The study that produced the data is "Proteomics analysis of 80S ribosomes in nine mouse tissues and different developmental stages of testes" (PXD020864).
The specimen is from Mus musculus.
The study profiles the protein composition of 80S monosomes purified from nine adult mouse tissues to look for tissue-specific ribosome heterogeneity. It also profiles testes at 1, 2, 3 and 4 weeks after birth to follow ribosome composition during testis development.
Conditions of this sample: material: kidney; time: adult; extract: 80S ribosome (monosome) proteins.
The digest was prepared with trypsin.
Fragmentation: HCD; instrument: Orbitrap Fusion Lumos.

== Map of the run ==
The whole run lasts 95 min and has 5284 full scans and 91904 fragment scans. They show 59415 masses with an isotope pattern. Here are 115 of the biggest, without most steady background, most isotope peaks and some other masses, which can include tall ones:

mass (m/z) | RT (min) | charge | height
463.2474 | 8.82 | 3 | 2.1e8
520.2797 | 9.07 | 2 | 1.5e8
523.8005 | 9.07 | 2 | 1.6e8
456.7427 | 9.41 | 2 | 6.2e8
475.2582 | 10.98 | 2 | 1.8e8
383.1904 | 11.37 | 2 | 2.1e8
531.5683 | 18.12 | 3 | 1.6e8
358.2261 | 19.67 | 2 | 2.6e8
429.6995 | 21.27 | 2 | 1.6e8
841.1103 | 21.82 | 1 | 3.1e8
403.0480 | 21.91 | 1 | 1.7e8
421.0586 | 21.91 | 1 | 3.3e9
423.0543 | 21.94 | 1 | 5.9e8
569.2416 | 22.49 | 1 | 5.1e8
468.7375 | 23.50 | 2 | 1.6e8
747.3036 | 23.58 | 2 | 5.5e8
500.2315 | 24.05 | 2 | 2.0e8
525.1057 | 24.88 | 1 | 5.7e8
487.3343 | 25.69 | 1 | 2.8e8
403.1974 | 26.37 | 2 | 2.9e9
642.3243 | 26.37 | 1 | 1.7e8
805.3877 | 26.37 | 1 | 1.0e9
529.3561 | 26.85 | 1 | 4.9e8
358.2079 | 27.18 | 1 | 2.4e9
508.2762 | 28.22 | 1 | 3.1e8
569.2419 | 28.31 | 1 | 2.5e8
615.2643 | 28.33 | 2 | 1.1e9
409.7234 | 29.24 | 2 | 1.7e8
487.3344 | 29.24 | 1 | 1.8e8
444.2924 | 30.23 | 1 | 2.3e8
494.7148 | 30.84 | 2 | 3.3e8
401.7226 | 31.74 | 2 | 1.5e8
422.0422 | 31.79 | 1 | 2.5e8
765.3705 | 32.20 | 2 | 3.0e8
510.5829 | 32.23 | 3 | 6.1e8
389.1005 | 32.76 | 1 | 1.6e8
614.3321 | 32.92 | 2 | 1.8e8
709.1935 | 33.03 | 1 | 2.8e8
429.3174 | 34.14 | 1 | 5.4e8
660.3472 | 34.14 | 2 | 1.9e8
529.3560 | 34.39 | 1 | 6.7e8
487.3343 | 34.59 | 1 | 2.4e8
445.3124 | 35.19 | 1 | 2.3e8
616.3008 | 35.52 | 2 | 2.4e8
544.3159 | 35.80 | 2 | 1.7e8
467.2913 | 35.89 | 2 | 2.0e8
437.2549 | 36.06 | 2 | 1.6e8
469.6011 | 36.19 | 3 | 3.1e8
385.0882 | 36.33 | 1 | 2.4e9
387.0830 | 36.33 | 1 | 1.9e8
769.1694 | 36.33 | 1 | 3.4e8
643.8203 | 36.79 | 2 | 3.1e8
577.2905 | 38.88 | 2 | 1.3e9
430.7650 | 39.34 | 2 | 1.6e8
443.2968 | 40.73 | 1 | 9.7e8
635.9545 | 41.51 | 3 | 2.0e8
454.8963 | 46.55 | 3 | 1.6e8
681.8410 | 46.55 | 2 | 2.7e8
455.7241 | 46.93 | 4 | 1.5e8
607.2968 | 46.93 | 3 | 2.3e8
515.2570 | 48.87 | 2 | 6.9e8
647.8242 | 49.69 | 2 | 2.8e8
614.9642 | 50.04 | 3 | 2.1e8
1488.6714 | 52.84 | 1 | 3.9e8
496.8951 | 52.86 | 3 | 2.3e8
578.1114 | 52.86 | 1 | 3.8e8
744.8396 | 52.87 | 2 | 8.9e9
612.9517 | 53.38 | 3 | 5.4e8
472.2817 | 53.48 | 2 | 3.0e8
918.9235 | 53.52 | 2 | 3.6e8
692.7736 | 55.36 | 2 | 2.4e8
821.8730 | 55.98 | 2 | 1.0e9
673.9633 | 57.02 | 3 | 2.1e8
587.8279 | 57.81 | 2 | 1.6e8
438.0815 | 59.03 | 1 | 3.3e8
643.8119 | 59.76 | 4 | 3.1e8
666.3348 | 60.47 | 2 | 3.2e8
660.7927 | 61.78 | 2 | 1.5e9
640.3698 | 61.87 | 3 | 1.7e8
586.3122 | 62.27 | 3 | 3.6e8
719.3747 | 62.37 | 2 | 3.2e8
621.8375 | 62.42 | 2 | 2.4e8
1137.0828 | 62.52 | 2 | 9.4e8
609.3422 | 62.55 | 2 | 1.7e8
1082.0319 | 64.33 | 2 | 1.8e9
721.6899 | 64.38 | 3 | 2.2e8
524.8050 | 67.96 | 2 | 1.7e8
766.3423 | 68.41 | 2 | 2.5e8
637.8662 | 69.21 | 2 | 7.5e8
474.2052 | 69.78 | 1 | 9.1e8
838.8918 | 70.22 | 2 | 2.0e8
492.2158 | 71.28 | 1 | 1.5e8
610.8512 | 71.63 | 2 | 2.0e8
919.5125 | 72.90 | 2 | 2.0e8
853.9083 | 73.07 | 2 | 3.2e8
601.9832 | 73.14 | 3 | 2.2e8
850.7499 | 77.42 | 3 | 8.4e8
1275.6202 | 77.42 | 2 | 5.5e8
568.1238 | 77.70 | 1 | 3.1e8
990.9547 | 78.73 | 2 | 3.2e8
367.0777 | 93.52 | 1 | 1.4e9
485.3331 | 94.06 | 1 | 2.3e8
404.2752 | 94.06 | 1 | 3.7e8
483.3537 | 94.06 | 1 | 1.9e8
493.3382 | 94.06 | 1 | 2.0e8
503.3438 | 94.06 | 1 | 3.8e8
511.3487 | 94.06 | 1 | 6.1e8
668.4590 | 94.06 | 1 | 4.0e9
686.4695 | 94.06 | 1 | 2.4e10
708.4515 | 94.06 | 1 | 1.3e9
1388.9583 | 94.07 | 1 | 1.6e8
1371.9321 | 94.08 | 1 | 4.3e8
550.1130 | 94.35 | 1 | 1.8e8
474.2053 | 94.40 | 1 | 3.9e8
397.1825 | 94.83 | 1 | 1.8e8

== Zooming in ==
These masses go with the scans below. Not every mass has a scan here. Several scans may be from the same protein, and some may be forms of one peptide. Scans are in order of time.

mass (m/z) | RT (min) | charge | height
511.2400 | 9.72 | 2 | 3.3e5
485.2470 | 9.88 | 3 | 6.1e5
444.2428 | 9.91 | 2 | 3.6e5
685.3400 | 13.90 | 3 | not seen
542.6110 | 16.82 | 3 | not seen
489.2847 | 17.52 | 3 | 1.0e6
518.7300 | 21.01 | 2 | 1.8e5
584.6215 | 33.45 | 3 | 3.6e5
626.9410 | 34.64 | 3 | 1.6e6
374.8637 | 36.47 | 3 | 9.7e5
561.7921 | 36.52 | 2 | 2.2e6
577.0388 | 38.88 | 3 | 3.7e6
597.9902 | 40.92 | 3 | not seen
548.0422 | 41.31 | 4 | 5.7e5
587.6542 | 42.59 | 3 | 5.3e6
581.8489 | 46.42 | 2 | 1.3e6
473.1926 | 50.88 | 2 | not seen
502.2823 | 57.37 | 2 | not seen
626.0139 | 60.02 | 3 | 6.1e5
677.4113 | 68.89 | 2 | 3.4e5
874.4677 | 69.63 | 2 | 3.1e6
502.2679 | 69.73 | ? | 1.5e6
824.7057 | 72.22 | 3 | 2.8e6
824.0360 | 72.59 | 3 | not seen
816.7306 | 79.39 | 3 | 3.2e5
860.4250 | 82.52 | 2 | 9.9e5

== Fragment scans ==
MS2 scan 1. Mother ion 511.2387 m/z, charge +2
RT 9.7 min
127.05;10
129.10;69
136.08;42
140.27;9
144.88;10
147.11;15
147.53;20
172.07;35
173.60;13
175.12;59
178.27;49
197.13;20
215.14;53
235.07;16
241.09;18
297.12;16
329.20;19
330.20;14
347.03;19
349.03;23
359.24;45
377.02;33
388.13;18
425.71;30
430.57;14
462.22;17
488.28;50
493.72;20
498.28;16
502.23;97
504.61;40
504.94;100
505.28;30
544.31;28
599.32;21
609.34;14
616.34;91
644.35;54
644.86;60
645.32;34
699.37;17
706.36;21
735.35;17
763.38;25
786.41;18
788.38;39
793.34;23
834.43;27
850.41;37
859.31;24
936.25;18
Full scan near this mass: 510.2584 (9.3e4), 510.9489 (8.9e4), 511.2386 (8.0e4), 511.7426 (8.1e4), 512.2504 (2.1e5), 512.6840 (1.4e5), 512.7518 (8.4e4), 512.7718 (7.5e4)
Potential peptides:
- GNSM[+15.9949]QEALR	very strong
Assignments: 616.34 y5 | 175.12 y1 | 488.28 y4 | 359.24 y3 | 850.41 y7 | 172.07 b2 | 425.71 y7++ | 763.38 y6 | 599.32 y5-NH3 | 241.09 b3-H2O | 388.13 b4-H2O | 699.37 y6-CH4SO

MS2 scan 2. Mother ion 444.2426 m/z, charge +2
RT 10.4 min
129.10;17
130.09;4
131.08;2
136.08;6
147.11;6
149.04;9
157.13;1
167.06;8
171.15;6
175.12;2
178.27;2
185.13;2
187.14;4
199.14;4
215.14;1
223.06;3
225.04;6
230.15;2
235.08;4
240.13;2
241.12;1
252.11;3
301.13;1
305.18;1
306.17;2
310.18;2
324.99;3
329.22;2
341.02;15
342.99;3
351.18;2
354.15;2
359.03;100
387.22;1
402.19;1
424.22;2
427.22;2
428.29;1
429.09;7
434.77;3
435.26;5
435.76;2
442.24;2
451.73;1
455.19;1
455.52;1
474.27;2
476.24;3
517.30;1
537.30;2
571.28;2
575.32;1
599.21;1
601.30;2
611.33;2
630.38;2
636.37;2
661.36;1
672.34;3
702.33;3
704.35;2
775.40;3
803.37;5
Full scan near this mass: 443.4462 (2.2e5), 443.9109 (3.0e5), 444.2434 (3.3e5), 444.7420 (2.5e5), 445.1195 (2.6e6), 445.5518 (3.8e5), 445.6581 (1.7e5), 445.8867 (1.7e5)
Potential peptides:
- NHVLNYK	strong
Assignments: 129.10 y1-H2O | 147.11 y1 | 136.08 Y immonium | 235.08 b2-NH3 | 130.09 y1-NH3 | 252.11 b2 | 636.37 y5 | 424.22 y3 | 537.30 y4 | 351.18 b3 | 310.18 y2 | 387.22 y6++
Likely interfering peptide: TKVVVTMEHSAK/3 at m/z 443.91, with 230.15 b2 | 305.18 y3 | 329.22 b3 | 428.29 b4 | 442.24 y4 | 571.28 y5 | 702.33 y6 | 803.37 y7

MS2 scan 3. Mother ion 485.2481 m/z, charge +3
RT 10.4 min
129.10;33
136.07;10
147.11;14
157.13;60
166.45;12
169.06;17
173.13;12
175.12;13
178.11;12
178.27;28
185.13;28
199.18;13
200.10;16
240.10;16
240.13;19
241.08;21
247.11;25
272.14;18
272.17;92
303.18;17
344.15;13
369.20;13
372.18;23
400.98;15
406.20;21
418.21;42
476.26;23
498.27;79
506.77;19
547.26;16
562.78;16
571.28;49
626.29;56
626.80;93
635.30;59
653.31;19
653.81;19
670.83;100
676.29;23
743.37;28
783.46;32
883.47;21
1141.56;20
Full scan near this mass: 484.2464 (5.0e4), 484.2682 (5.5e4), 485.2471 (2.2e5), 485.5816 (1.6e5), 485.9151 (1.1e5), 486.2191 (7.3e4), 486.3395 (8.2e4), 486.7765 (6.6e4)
Potential peptides:
- LAQEEEQKPEPR	very strong
Assignments: 670.83 y11++ | 626.80 y10-NH3++ | 272.17 y2 | 498.27 y4 | 157.13 a2 | 635.30 y10++ | 571.28 b5 | 185.13 b2 | 883.47 y7 | 1141.56 y9 | 200.10 internal AQ | 369.20 y6-NH3++ | 175.12 y1

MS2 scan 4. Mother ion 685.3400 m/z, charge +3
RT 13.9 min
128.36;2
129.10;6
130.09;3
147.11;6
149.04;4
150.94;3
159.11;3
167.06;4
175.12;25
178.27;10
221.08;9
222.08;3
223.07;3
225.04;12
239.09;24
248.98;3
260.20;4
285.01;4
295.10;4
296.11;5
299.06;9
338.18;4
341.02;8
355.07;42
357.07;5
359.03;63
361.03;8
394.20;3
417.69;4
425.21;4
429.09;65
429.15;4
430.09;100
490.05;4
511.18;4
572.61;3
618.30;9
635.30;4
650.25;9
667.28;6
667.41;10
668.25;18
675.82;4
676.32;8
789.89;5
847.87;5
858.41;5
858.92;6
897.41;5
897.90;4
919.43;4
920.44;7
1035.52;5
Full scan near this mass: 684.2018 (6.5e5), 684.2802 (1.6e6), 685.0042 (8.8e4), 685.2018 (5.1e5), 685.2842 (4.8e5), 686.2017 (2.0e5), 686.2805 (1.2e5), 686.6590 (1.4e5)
Potential peptides:
- LSHHAC[+57.0215]QIAHEHTDGVIK at M+1	strong
Assignments: 618.30 y16+++ | 129.10 y1-H2O | 147.11 y1 | 897.41 b16++ | 789.89 y14++ | 858.41 y15++ | 847.87 b15++ | 1035.52 y9 | 260.20 y2 | 338.18 b3 | 417.69 b7++ | 572.61 y15+++ | 130.09 y1-NH3

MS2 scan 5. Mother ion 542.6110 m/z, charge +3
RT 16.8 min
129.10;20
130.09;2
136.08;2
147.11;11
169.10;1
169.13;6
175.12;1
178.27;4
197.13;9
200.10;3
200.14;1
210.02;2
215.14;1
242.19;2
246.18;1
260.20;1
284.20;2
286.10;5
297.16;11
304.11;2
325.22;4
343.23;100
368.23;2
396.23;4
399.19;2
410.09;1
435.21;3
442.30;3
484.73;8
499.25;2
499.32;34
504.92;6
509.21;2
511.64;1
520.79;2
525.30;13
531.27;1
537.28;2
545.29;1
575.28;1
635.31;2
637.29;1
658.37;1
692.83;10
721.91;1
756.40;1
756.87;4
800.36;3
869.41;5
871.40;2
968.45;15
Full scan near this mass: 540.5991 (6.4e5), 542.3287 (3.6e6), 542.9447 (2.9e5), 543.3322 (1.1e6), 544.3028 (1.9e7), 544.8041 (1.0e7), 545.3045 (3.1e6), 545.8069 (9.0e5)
Potential peptides:
- IKDSTLPAYKDSC[+57.0215]K	very strong
Assignments: 129.10 y1-H2O | 968.45 y8 | 147.11 y1 | 692.83 y12++ | 484.73 y8++ | 504.92 y13+++ | 286.10 internal DST-H2O | 756.87 y13++ | 800.36 y6 | 509.21 y4 | 304.11 internal DST | 635.31 y11++ | 136.08 Y immonium | 871.40 y7 | 242.19 b2 | 130.09 y1-NH3 | 658.37 b6 | 545.29 b5 | 575.28 internal PAYKD | 637.29 y5

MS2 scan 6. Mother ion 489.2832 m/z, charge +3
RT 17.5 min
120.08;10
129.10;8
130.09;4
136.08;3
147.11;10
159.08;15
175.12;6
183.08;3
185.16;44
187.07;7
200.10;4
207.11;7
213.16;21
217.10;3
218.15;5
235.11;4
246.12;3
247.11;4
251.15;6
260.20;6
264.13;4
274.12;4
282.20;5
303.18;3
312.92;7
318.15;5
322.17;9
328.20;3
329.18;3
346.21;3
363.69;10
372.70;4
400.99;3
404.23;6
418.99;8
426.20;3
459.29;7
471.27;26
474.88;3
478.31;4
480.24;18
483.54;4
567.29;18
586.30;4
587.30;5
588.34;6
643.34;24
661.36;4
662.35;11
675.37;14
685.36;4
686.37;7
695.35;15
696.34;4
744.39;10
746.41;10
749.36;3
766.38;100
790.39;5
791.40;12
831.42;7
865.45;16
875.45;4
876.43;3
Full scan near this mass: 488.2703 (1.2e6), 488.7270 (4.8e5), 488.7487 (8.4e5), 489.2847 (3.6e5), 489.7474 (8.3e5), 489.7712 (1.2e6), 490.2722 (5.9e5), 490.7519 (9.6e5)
Potential peptides:
- LHKVIEASEIQAK	strong
Assignments: 675.37 y6 | 147.11 y1 | 746.41 y7 | 129.10 y1-H2O | 459.29 y4 | 251.15 b2 | 588.34 y5 | 218.15 y2 | 478.31 b4 | 130.09 y1-NH3 | 875.45 y8 | 346.21 y3 | 329.18 y3-NH3 | 328.20 y3-H2O
Likely interfering peptide: IVAQYTQR/2 at m/z 489.77, with 175.12 y1 | 213.16 b2 | 303.18 y2 | 404.23 y3 | 567.29 y4 | 695.35 y5 | 766.38 y6 | 865.45 y7

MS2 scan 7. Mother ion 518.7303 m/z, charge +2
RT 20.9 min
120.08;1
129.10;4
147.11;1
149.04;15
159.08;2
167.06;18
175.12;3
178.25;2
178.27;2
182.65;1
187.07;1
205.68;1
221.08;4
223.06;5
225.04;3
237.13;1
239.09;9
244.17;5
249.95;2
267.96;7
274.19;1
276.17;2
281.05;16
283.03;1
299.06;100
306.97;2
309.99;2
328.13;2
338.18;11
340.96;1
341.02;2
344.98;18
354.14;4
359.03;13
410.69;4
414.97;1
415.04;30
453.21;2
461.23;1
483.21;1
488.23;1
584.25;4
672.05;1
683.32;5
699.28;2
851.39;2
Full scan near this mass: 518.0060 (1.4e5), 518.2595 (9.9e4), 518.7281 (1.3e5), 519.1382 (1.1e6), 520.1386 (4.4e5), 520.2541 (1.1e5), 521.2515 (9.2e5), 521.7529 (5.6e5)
Potential peptides:
- DTHVMDYR	strong
Assignments: 338.18 y2 | 683.32 y5 | 354.14 b3 | 410.69 y6++ | 584.25 b5 | 175.12 y1 | 453.21 b4 | 699.28 b6

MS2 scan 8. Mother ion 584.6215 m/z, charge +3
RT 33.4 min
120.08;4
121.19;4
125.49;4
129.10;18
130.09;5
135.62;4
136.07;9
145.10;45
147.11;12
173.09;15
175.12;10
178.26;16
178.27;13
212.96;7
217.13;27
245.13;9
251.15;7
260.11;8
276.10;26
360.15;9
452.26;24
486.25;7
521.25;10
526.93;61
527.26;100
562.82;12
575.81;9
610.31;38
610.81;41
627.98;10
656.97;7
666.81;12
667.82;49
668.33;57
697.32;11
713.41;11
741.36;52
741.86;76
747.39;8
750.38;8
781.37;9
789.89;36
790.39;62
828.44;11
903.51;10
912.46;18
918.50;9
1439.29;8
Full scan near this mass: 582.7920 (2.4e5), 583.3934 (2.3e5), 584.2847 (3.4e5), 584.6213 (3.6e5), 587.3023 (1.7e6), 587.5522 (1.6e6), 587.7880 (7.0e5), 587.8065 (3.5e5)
Potential peptides: none found

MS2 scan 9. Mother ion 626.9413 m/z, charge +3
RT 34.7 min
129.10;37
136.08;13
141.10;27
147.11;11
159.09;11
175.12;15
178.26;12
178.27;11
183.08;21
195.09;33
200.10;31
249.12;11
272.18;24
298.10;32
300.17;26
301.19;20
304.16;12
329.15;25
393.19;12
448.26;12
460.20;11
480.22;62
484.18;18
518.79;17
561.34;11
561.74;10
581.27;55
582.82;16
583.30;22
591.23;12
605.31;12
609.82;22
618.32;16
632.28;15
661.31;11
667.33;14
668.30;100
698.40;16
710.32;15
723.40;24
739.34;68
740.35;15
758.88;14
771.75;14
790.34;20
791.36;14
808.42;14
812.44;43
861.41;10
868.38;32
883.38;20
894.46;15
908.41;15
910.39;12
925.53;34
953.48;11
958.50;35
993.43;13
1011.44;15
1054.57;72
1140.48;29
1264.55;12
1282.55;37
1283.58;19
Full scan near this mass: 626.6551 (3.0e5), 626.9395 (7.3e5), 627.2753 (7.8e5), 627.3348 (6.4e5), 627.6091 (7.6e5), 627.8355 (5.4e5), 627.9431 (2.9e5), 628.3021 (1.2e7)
Potential peptides:
- IWC[+57.0215]HPDTTEASTSMSR	very strong
Assignments: 668.30 y6 | 739.34 y7 | 480.22 y4 | 581.27 y5 | 1282.55 y12 | 868.38 y8 | 298.10 internal C[+57.0215]H | 1140.48 b9 | 300.17 b2 | 272.18 a2 | 883.38 y15++ | 175.12 y1 | 710.32 y13++ | 1011.44 b8 | 993.43 b8-H2O | 1264.55 y12-H2O | 910.39 b7 | 393.19 y3 | 460.20 b3 | 159.09 W immonium | 561.74 b9-H2O++

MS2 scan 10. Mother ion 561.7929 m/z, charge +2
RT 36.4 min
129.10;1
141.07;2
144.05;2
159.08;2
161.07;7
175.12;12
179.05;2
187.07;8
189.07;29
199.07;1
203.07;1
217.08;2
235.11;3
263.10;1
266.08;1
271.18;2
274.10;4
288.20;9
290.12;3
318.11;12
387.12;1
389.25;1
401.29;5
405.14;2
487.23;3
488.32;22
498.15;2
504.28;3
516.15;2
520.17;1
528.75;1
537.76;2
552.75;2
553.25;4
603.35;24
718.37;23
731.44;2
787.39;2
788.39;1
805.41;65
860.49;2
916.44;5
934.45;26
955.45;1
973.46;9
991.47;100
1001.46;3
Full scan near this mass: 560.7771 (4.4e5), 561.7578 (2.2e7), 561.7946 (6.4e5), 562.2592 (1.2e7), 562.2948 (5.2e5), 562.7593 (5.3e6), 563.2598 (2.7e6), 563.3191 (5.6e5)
Potential peptides:
- DFEKVDLTR	strong
Assignments: 603.35 y5 | 175.12 y1 | 504.28 y4 | 235.11 a2 | 731.44 y6 | 860.49 y7 | 263.10 b2 | 389.25 y3
Likely interfering peptide: MGESDDSILR/2 at m/z 561.76, with 189.07 b2 | 288.20 y2 | 318.11 b3 | 401.29 y3 | 405.14 b4 | 488.32 y4 | 520.17 b5 | 718.37 y6 | 805.41 y7 | 934.45 y8 | 991.47 y9

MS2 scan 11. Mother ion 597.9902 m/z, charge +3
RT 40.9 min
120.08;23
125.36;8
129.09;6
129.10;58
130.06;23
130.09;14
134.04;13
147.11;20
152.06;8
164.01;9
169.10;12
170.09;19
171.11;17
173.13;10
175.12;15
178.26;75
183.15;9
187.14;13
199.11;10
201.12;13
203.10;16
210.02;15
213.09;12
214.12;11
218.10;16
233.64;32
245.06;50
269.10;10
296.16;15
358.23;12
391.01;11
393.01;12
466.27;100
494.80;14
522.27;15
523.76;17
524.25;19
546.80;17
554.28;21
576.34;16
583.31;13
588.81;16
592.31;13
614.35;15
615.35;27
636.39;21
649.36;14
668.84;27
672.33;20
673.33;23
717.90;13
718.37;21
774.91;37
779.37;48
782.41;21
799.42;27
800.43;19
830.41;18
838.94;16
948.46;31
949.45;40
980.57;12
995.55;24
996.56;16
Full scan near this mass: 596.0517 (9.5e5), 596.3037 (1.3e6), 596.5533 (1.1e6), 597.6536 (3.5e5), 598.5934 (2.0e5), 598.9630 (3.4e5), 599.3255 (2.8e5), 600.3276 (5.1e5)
Potential peptides: no reliable match

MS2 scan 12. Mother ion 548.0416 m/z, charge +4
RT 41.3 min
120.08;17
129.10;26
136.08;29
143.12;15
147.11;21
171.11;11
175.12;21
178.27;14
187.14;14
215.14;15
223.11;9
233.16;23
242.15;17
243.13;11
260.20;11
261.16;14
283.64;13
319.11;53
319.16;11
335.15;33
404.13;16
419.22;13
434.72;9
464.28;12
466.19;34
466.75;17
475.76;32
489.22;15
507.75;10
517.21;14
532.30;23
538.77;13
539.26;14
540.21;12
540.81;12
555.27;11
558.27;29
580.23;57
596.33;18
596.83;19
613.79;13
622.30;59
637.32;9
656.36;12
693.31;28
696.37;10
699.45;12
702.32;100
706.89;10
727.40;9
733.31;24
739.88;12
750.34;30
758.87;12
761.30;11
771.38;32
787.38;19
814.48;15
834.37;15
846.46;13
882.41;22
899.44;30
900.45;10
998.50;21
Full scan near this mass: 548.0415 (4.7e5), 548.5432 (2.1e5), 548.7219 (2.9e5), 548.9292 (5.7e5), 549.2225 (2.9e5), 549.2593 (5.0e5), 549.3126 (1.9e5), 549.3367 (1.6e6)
Potential peptides:
- DGQKHAVTLLQVQDC[+57.0215]HVLK	very strong
Assignments: 771.38 y6 | 475.76 b9++ | 899.44 y7 | 129.10 y1-H2O | 532.30 b10++ | 882.41 y7-NH3 | 998.50 y8 | 147.11 y1 | 596.83 b11++ isotope | 596.33 b11++ | 466.75 b9-H2O++ | 404.13 internal QDC[+57.0215] | 283.64 b5++ | 419.22 b8++ | 656.36 y5 | 319.16 b6++ | 555.27 y9-NH3++ | 260.20 y2 | 727.40 y12++

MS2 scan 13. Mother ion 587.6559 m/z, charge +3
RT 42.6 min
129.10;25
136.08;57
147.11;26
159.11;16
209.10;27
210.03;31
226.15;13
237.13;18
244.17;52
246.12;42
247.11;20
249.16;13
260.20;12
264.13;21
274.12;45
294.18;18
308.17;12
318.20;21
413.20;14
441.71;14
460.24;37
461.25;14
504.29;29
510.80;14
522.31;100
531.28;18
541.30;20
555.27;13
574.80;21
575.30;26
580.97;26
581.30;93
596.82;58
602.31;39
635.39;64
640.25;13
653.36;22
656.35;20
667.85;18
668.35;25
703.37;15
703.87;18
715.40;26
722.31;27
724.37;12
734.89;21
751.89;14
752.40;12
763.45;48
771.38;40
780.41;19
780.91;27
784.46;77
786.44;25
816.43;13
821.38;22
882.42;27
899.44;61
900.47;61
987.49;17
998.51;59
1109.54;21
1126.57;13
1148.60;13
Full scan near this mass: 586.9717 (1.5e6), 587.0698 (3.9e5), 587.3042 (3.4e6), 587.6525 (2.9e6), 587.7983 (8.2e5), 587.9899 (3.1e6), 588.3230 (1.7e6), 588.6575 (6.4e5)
Against scan 12, this peptide measures about 428.19 Da lighter. The peaks in common include that scan's y1, y2, y5, y6, y7 and y8. Moved by the same mass, divided by the ion's charge: that scan's b10++ to 318.20 (b6++ here).
Potential peptides:
- HAVTLLQVQDC[+57.0215]HVLK	very strong
Assignments: 522.31 b5 | 635.39 b6 | 899.44 y7 | 998.51 y8 | 763.45 b7 | 771.38 y6 | 504.29 b5-H2O | 882.42 y7-NH3 | 209.10 b2 | 147.11 y1 | 129.10 y1-H2O | 668.35 y11-NH3++ | 318.20 b6++ | 1109.54 y9-NH3 | 656.35 y5 | 441.71 y7-NH3++ | 1126.57 y9 | 555.27 y9-NH3++ | 308.17 b3 | 260.20 y2

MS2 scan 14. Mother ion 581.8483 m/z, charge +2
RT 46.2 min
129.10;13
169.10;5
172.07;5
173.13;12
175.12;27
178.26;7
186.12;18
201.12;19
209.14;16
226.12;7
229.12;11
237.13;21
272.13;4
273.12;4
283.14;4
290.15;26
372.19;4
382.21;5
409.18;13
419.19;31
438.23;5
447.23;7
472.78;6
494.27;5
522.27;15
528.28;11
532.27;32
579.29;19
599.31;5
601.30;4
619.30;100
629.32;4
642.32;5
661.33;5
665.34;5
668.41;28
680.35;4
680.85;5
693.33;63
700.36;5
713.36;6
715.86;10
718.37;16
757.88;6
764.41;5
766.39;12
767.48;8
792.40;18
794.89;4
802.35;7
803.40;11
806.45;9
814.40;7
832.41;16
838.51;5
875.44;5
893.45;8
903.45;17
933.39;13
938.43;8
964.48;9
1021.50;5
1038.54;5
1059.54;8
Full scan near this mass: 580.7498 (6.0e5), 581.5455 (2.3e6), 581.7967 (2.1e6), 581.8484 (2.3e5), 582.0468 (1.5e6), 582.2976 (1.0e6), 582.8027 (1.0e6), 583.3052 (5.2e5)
Potential peptides:
- LGGPAVSPLPVR	strong
Assignments: 668.41 y6 | 175.12 y1 | 767.48 y7 | 838.51 y8
Likely interfering peptide: HVGDLGNVTAGKDGVANVSIEDR/4 at m/z 581.55, with 237.13 b2 | 290.15 y2 | 409.18 b4 | 419.19 y3 | 522.27 b5 | 532.27 y4 | 579.29 b6 | 619.30 y5 | 693.33 b7 | 718.37 y6 | 792.40 b8 | 832.41 y7 | 893.45 b9 | 903.45 y8 | 964.48 b10 | 1021.50 b11 | 1059.54 y10

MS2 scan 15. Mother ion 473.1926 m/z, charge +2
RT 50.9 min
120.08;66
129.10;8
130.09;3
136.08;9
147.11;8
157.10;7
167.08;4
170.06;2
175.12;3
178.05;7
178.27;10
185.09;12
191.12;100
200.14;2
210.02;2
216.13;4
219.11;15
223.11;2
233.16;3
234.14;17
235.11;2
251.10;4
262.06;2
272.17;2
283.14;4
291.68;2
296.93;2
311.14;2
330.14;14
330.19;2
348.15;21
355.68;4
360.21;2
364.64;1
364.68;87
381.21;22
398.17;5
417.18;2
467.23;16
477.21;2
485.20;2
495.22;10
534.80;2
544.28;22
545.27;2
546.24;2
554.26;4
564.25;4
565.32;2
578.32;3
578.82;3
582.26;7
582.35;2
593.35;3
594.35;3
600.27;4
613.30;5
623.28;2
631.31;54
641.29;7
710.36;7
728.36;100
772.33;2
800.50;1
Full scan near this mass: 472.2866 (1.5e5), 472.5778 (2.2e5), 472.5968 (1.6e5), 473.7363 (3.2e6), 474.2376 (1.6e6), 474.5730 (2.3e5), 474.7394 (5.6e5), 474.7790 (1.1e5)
Potential peptides:
- [+42.0106]-MMSYSER	strong
Assignments: 136.08 Y immonium | 641.29 y5 | 554.26 y4 | 175.12 y1 | 772.33 y6 | 623.28 y5-H2O
Likely interfering peptide: AFPSYFSK/2 at m/z 473.74, with 147.11 y1 | 219.11 b2 | 234.14 y2 | 381.21 y3 | 544.28 y4 | 631.31 y5 | 728.36 y6

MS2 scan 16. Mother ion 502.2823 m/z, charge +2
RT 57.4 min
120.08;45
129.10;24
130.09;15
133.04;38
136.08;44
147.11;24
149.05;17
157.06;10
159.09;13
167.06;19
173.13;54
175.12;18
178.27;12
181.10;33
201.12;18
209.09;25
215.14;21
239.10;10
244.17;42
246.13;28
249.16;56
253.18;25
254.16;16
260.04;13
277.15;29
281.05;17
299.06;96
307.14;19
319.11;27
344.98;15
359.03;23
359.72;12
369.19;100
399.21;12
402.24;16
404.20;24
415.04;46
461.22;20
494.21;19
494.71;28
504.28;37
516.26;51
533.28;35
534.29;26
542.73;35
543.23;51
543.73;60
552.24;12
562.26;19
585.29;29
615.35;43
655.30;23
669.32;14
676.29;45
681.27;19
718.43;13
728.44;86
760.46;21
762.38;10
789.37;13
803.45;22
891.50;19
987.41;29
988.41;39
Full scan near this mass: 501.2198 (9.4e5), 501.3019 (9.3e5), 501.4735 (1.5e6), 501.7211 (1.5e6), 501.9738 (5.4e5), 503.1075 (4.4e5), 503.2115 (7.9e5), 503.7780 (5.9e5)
Potential peptides:
- TVWIPYPK	very strong
Assignments: 173.13 a2 | 136.08 Y immonium | 244.17 y2 | 504.28 y4 | 147.11 y1 | 129.10 y1-H2O | 803.45 y6 | 201.12 b2 | 130.09 y1-NH3 | 159.09 W immonium

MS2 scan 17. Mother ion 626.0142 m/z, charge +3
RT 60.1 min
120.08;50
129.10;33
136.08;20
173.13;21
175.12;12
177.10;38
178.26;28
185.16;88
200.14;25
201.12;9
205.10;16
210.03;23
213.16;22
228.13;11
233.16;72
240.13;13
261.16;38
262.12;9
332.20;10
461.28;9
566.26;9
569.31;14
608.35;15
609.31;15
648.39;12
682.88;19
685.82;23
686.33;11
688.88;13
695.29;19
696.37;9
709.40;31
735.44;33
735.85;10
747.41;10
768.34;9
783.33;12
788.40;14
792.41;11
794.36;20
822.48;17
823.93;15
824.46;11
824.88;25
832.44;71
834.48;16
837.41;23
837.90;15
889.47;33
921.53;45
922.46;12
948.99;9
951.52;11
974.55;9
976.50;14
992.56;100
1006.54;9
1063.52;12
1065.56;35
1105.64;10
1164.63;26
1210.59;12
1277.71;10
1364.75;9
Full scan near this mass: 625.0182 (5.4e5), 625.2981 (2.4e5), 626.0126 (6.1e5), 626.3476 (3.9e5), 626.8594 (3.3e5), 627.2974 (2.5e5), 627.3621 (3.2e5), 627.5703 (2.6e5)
Potential peptides:
- VIGNQSLVNELTFSARK	very strong
Assignments: 185.16 a2 | 832.44 y15++ | 120.08 F immonium | 1065.56 y9 | 129.10 y1-H2O | 709.40 y6 | 1164.63 y10 | 213.16 b2 | 682.88 y12++ | 822.48 y7 | 823.93 y15-NH3++ | 608.35 y5 | 951.52 y8 | 1277.71 y11 | 461.28 y4 | 1364.75 y12
Likely interfering peptide: FLASVSTVLTSK/2 at m/z 626.86, with 261.16 b2 | 332.20 b3 | 648.39 y6 | 834.48 y8 | 921.53 y9 | 992.56 y10 | 1105.64 y11

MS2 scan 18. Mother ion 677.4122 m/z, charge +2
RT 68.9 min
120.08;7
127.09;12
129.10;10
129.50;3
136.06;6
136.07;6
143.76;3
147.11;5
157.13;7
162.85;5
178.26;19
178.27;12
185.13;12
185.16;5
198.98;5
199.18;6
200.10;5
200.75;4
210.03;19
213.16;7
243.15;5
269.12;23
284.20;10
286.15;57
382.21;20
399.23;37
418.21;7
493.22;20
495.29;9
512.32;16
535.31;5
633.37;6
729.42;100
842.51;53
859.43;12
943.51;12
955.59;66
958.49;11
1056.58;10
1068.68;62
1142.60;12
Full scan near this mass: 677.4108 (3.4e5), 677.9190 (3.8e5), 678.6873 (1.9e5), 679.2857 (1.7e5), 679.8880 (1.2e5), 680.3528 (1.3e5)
Potential peptides:
- NK[+43.0058]LILPGLISSR	very weak
- [+43.0058]-NKLILPGLISSR	very weak
The doubt is over which residue is modified.
Assignments, taking the likeliest candidate: 729.42 y7 | 955.59 y9 | 1068.68 y10 | 286.15 b2 | 842.51 y8 | 399.23 b3 | 269.12 b2-NH3 | 382.21 b3-NH3 | 512.32 b4 | 284.20 internal GLI

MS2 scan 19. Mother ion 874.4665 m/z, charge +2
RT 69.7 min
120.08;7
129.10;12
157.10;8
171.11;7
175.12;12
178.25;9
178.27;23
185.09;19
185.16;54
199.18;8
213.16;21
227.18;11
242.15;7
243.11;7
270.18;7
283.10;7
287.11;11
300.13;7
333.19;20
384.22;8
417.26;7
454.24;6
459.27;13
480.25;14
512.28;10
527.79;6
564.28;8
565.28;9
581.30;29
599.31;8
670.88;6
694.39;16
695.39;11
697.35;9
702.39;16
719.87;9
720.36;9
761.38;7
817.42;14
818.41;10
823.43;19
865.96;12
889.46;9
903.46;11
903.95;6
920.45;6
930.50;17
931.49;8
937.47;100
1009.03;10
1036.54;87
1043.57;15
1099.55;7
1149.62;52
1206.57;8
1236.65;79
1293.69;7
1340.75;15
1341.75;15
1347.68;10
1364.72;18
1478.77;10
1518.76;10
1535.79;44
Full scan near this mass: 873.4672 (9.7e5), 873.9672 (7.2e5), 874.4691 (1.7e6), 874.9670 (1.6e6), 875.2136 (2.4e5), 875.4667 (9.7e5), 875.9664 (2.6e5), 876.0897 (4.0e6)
Relative to scan 17, this peptide measures about 128.10 Da lighter. The peaks in common include that scan's b2. Moved by the same mass: scan 17's y4 to 333.19 (y3 here), y5 to 480.25 (y4 here), y6 to 581.30 (y5 here), y7 to 694.39 (y6 here), y8 to 823.43 (y7 here).
Potential peptides:
- VIGNQSLVNELTFSAR	very strong
Assignments: 937.47 y8 | 1036.54 y9 | 1236.65 y11 | 185.16 a2 | 1149.62 y10 | 1535.79 y14 | 581.30 y5 | 213.16 b2 | 333.19 y3 | 823.43 y7 | 1364.72 y12 | 694.39 y6 | 480.25 y4 | 175.12 y1 | 865.96 p-NH3++ | 695.39 b7-NH3 | 1518.76 y14-NH3 | 1478.77 y13 | 1347.68 y12-NH3 | 512.28 b5 | 564.28 y5-NH3 | 384.22 b4 | 599.31 b6 | 171.11 internal IG | 300.13 internal GNQ | 270.18 b3 | 120.08 F immonium | 243.11 internal NQ | 920.45 y8-NH3

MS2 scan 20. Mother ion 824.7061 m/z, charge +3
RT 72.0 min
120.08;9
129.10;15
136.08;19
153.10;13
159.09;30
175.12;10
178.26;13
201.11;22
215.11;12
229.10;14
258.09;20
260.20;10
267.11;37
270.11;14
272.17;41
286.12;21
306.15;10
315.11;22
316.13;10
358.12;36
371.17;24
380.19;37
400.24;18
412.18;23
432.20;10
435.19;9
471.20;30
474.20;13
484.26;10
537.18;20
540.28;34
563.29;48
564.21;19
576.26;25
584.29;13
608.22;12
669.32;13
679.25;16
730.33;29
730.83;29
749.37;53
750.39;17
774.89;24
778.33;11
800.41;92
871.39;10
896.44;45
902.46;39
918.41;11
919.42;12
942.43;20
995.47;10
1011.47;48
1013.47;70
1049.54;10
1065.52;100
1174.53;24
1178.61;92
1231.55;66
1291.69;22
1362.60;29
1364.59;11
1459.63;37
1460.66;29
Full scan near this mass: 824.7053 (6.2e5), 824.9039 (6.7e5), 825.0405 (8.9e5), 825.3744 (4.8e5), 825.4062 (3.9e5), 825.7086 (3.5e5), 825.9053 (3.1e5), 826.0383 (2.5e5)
Potential peptides:
- GTWEKPGDAAPMGYDFWYQPR	very strong
Assignments: 1013.47 b10 | 1231.55 y9 | 749.37 y5 | 1011.47 y7 | 563.29 y4 | 896.44 y6 | 272.17 y2 | 1459.63 y11 | 159.09 W immonium | 730.83 y11++ isotope | 1362.60 y10 | 730.33 y11++ | 1174.53 y8 | 371.17 internal AAPM | 412.18 internal PGDAA | 286.12 internal PMG | 942.43 b9 | 564.21 internal PMGYD | 136.08 Y immonium | 270.11 internal PGD | 584.29 b5-H2O | 474.20 b4 | 871.39 b8 | 175.12 y1 | 995.47 b10-H2O | 120.08 F immonium

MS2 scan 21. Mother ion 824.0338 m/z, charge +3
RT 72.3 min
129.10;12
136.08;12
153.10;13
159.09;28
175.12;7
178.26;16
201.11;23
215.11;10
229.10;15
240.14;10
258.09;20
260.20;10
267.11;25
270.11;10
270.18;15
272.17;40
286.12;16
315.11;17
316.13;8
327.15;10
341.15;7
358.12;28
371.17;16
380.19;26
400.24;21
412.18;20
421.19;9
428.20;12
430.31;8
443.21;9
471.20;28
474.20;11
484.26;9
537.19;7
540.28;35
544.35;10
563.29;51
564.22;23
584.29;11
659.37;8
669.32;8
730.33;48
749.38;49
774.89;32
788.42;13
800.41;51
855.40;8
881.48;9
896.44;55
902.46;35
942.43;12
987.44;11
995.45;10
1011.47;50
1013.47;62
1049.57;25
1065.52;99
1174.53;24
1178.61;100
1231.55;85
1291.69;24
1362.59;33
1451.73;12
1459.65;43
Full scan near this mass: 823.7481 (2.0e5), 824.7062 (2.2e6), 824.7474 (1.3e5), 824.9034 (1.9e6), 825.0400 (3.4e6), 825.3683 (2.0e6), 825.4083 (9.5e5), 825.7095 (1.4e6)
Potential peptides: unknown

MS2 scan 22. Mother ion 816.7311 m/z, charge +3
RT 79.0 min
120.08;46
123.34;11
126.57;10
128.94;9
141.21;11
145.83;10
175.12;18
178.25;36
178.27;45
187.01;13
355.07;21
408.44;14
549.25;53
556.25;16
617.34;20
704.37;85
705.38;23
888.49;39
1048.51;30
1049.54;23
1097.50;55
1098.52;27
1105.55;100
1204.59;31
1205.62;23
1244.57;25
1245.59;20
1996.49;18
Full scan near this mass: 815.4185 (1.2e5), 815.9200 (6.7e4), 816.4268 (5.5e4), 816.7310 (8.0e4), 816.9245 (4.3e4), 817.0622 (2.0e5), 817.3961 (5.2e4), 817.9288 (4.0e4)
Potential peptides:
- [+43.0058]-FLHDPSATQGFVGC[+57.0215]ALSSNIQR	very weak
Assignments: 1105.55 y10 | 704.37 y6 | 1097.50 b10 | 549.25 b10++ | 120.08 F immonium | 888.49 y8 | 1204.59 y11 | 1048.51 y9 | 1244.57 b11 | 617.34 y5 | 175.12 y1 | 556.25 b4

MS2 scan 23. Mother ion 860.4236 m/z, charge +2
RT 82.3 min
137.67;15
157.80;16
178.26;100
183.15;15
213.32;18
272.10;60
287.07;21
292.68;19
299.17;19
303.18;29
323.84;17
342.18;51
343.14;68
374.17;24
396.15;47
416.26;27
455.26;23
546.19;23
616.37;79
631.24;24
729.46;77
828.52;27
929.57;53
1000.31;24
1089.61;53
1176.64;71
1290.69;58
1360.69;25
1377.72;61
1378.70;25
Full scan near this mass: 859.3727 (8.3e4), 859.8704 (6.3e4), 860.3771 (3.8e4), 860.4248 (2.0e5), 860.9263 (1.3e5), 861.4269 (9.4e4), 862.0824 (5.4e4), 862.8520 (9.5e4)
Potential peptides:
- [+43.0058]-GGNASNSC[+57.0215]TVLSLLGAR	strong
Assignments: 616.37 y6 | 729.46 y7 | 1176.64 y11 | 343.14 b4 | 1377.72 y13 | 272.10 b3 | 1290.69 y12 | 1089.61 y10 | 929.57 y9 | 303.18 y3 | 416.26 y4 | 828.52 y8 | 1360.69 y13-NH3 | 631.24 b7

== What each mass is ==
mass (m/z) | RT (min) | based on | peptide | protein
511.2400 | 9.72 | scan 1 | GNSM[+15.9949]QEALR | Khk
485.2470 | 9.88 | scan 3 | LAQEEEQKPEPR | Slc34a1
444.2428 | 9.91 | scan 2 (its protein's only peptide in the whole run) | NHVLNYK | Slc5a8 (rests on one peptide)
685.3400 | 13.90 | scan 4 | LSHHAC[+57.0215]QIAHEHTDGVIK at M+1 | Cyp4a14
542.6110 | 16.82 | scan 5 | IKDSTLPAYKDSC[+57.0215]K | Mrpl3
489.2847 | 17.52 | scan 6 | LHKVIEASEIQAK | Selenbp1 (or a close relative)
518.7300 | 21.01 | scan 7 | DTHVMDYR | Psme2
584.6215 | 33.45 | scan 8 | unknown | -
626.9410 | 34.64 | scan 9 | IWC[+57.0215]HPDTTEASTSMSR | Slc34a1
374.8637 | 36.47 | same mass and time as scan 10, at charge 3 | DFEKVDLTR | Khk
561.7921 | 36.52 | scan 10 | DFEKVDLTR | Khk
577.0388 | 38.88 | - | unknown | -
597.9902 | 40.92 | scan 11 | unknown | -
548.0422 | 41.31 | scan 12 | DGQKHAVTLLQVQDC[+57.0215]HVLK | Mrpl3
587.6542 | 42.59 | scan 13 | HAVTLLQVQDC[+57.0215]HVLK | Mrpl3
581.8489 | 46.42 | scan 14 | LGGPAVSPLPVR | Slc34a1
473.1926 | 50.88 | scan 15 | [+42.0106]-MMSYSER | Slc34a1
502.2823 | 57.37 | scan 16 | TVWIPYPK | Dpp4
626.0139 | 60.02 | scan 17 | VIGNQSLVNELTFSARK | Ech1
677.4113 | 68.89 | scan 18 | NK[+43.0058]LILPGLISSR (only a guess) | Selenbp1 (or a close relative), if the peptide is right
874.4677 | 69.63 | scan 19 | VIGNQSLVNELTFSAR | Ech1
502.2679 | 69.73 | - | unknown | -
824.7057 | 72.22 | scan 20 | GTWEKPGDAAPMGYDFWYQPR | Selenbp1
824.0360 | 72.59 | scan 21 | unknown | -
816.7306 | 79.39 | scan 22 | [+43.0058]-FLHDPSATQGFVGC[+57.0215]ALSSNIQR (only a guess) | Selenbp1 (or a close relative), if the peptide is right
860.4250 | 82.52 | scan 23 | [+43.0058]-GGNASNSC[+57.0215]TVLSLLGAR | Khk

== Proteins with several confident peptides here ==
- Scans 1, 10 and 23: 3 peptides of Ketohexokinase (Khk, P97328). These scans cover residues 40-56, 124-132 and 271-279 of its 298 residues.
- Scans 3, 9, 14 and 15: 4 peptides of Sodium-dependent phosphate transport protein 2A (Slc34a1, Q60825). These scans cover residues 1-19, 78-89 and 304-319 of its 637 residues.
- Scans 5, 12 and 13: 3 peptides of Large ribosomal subunit protein uL3m (Mrpl3, Q99N95). These scans cover residues 113-131 and 299-312 of its 348 residues.
- Scans 6 and 20: 2 peptides of Methanethiol oxidase (Selenbp1, P17563). These scans cover residues 118-130 and 175-195 of its 472 residues. 1 of the peptides could also come from a close relative. Scans 18 and 22 may belong here too.
- Scans 17 and 19: 2 peptides of Delta(3,5)-Delta(2,4)-dienoyl-CoA isomerase, mitochondrial (Ech1, O35459). These scans cover residues 214-230 of its 327 residues.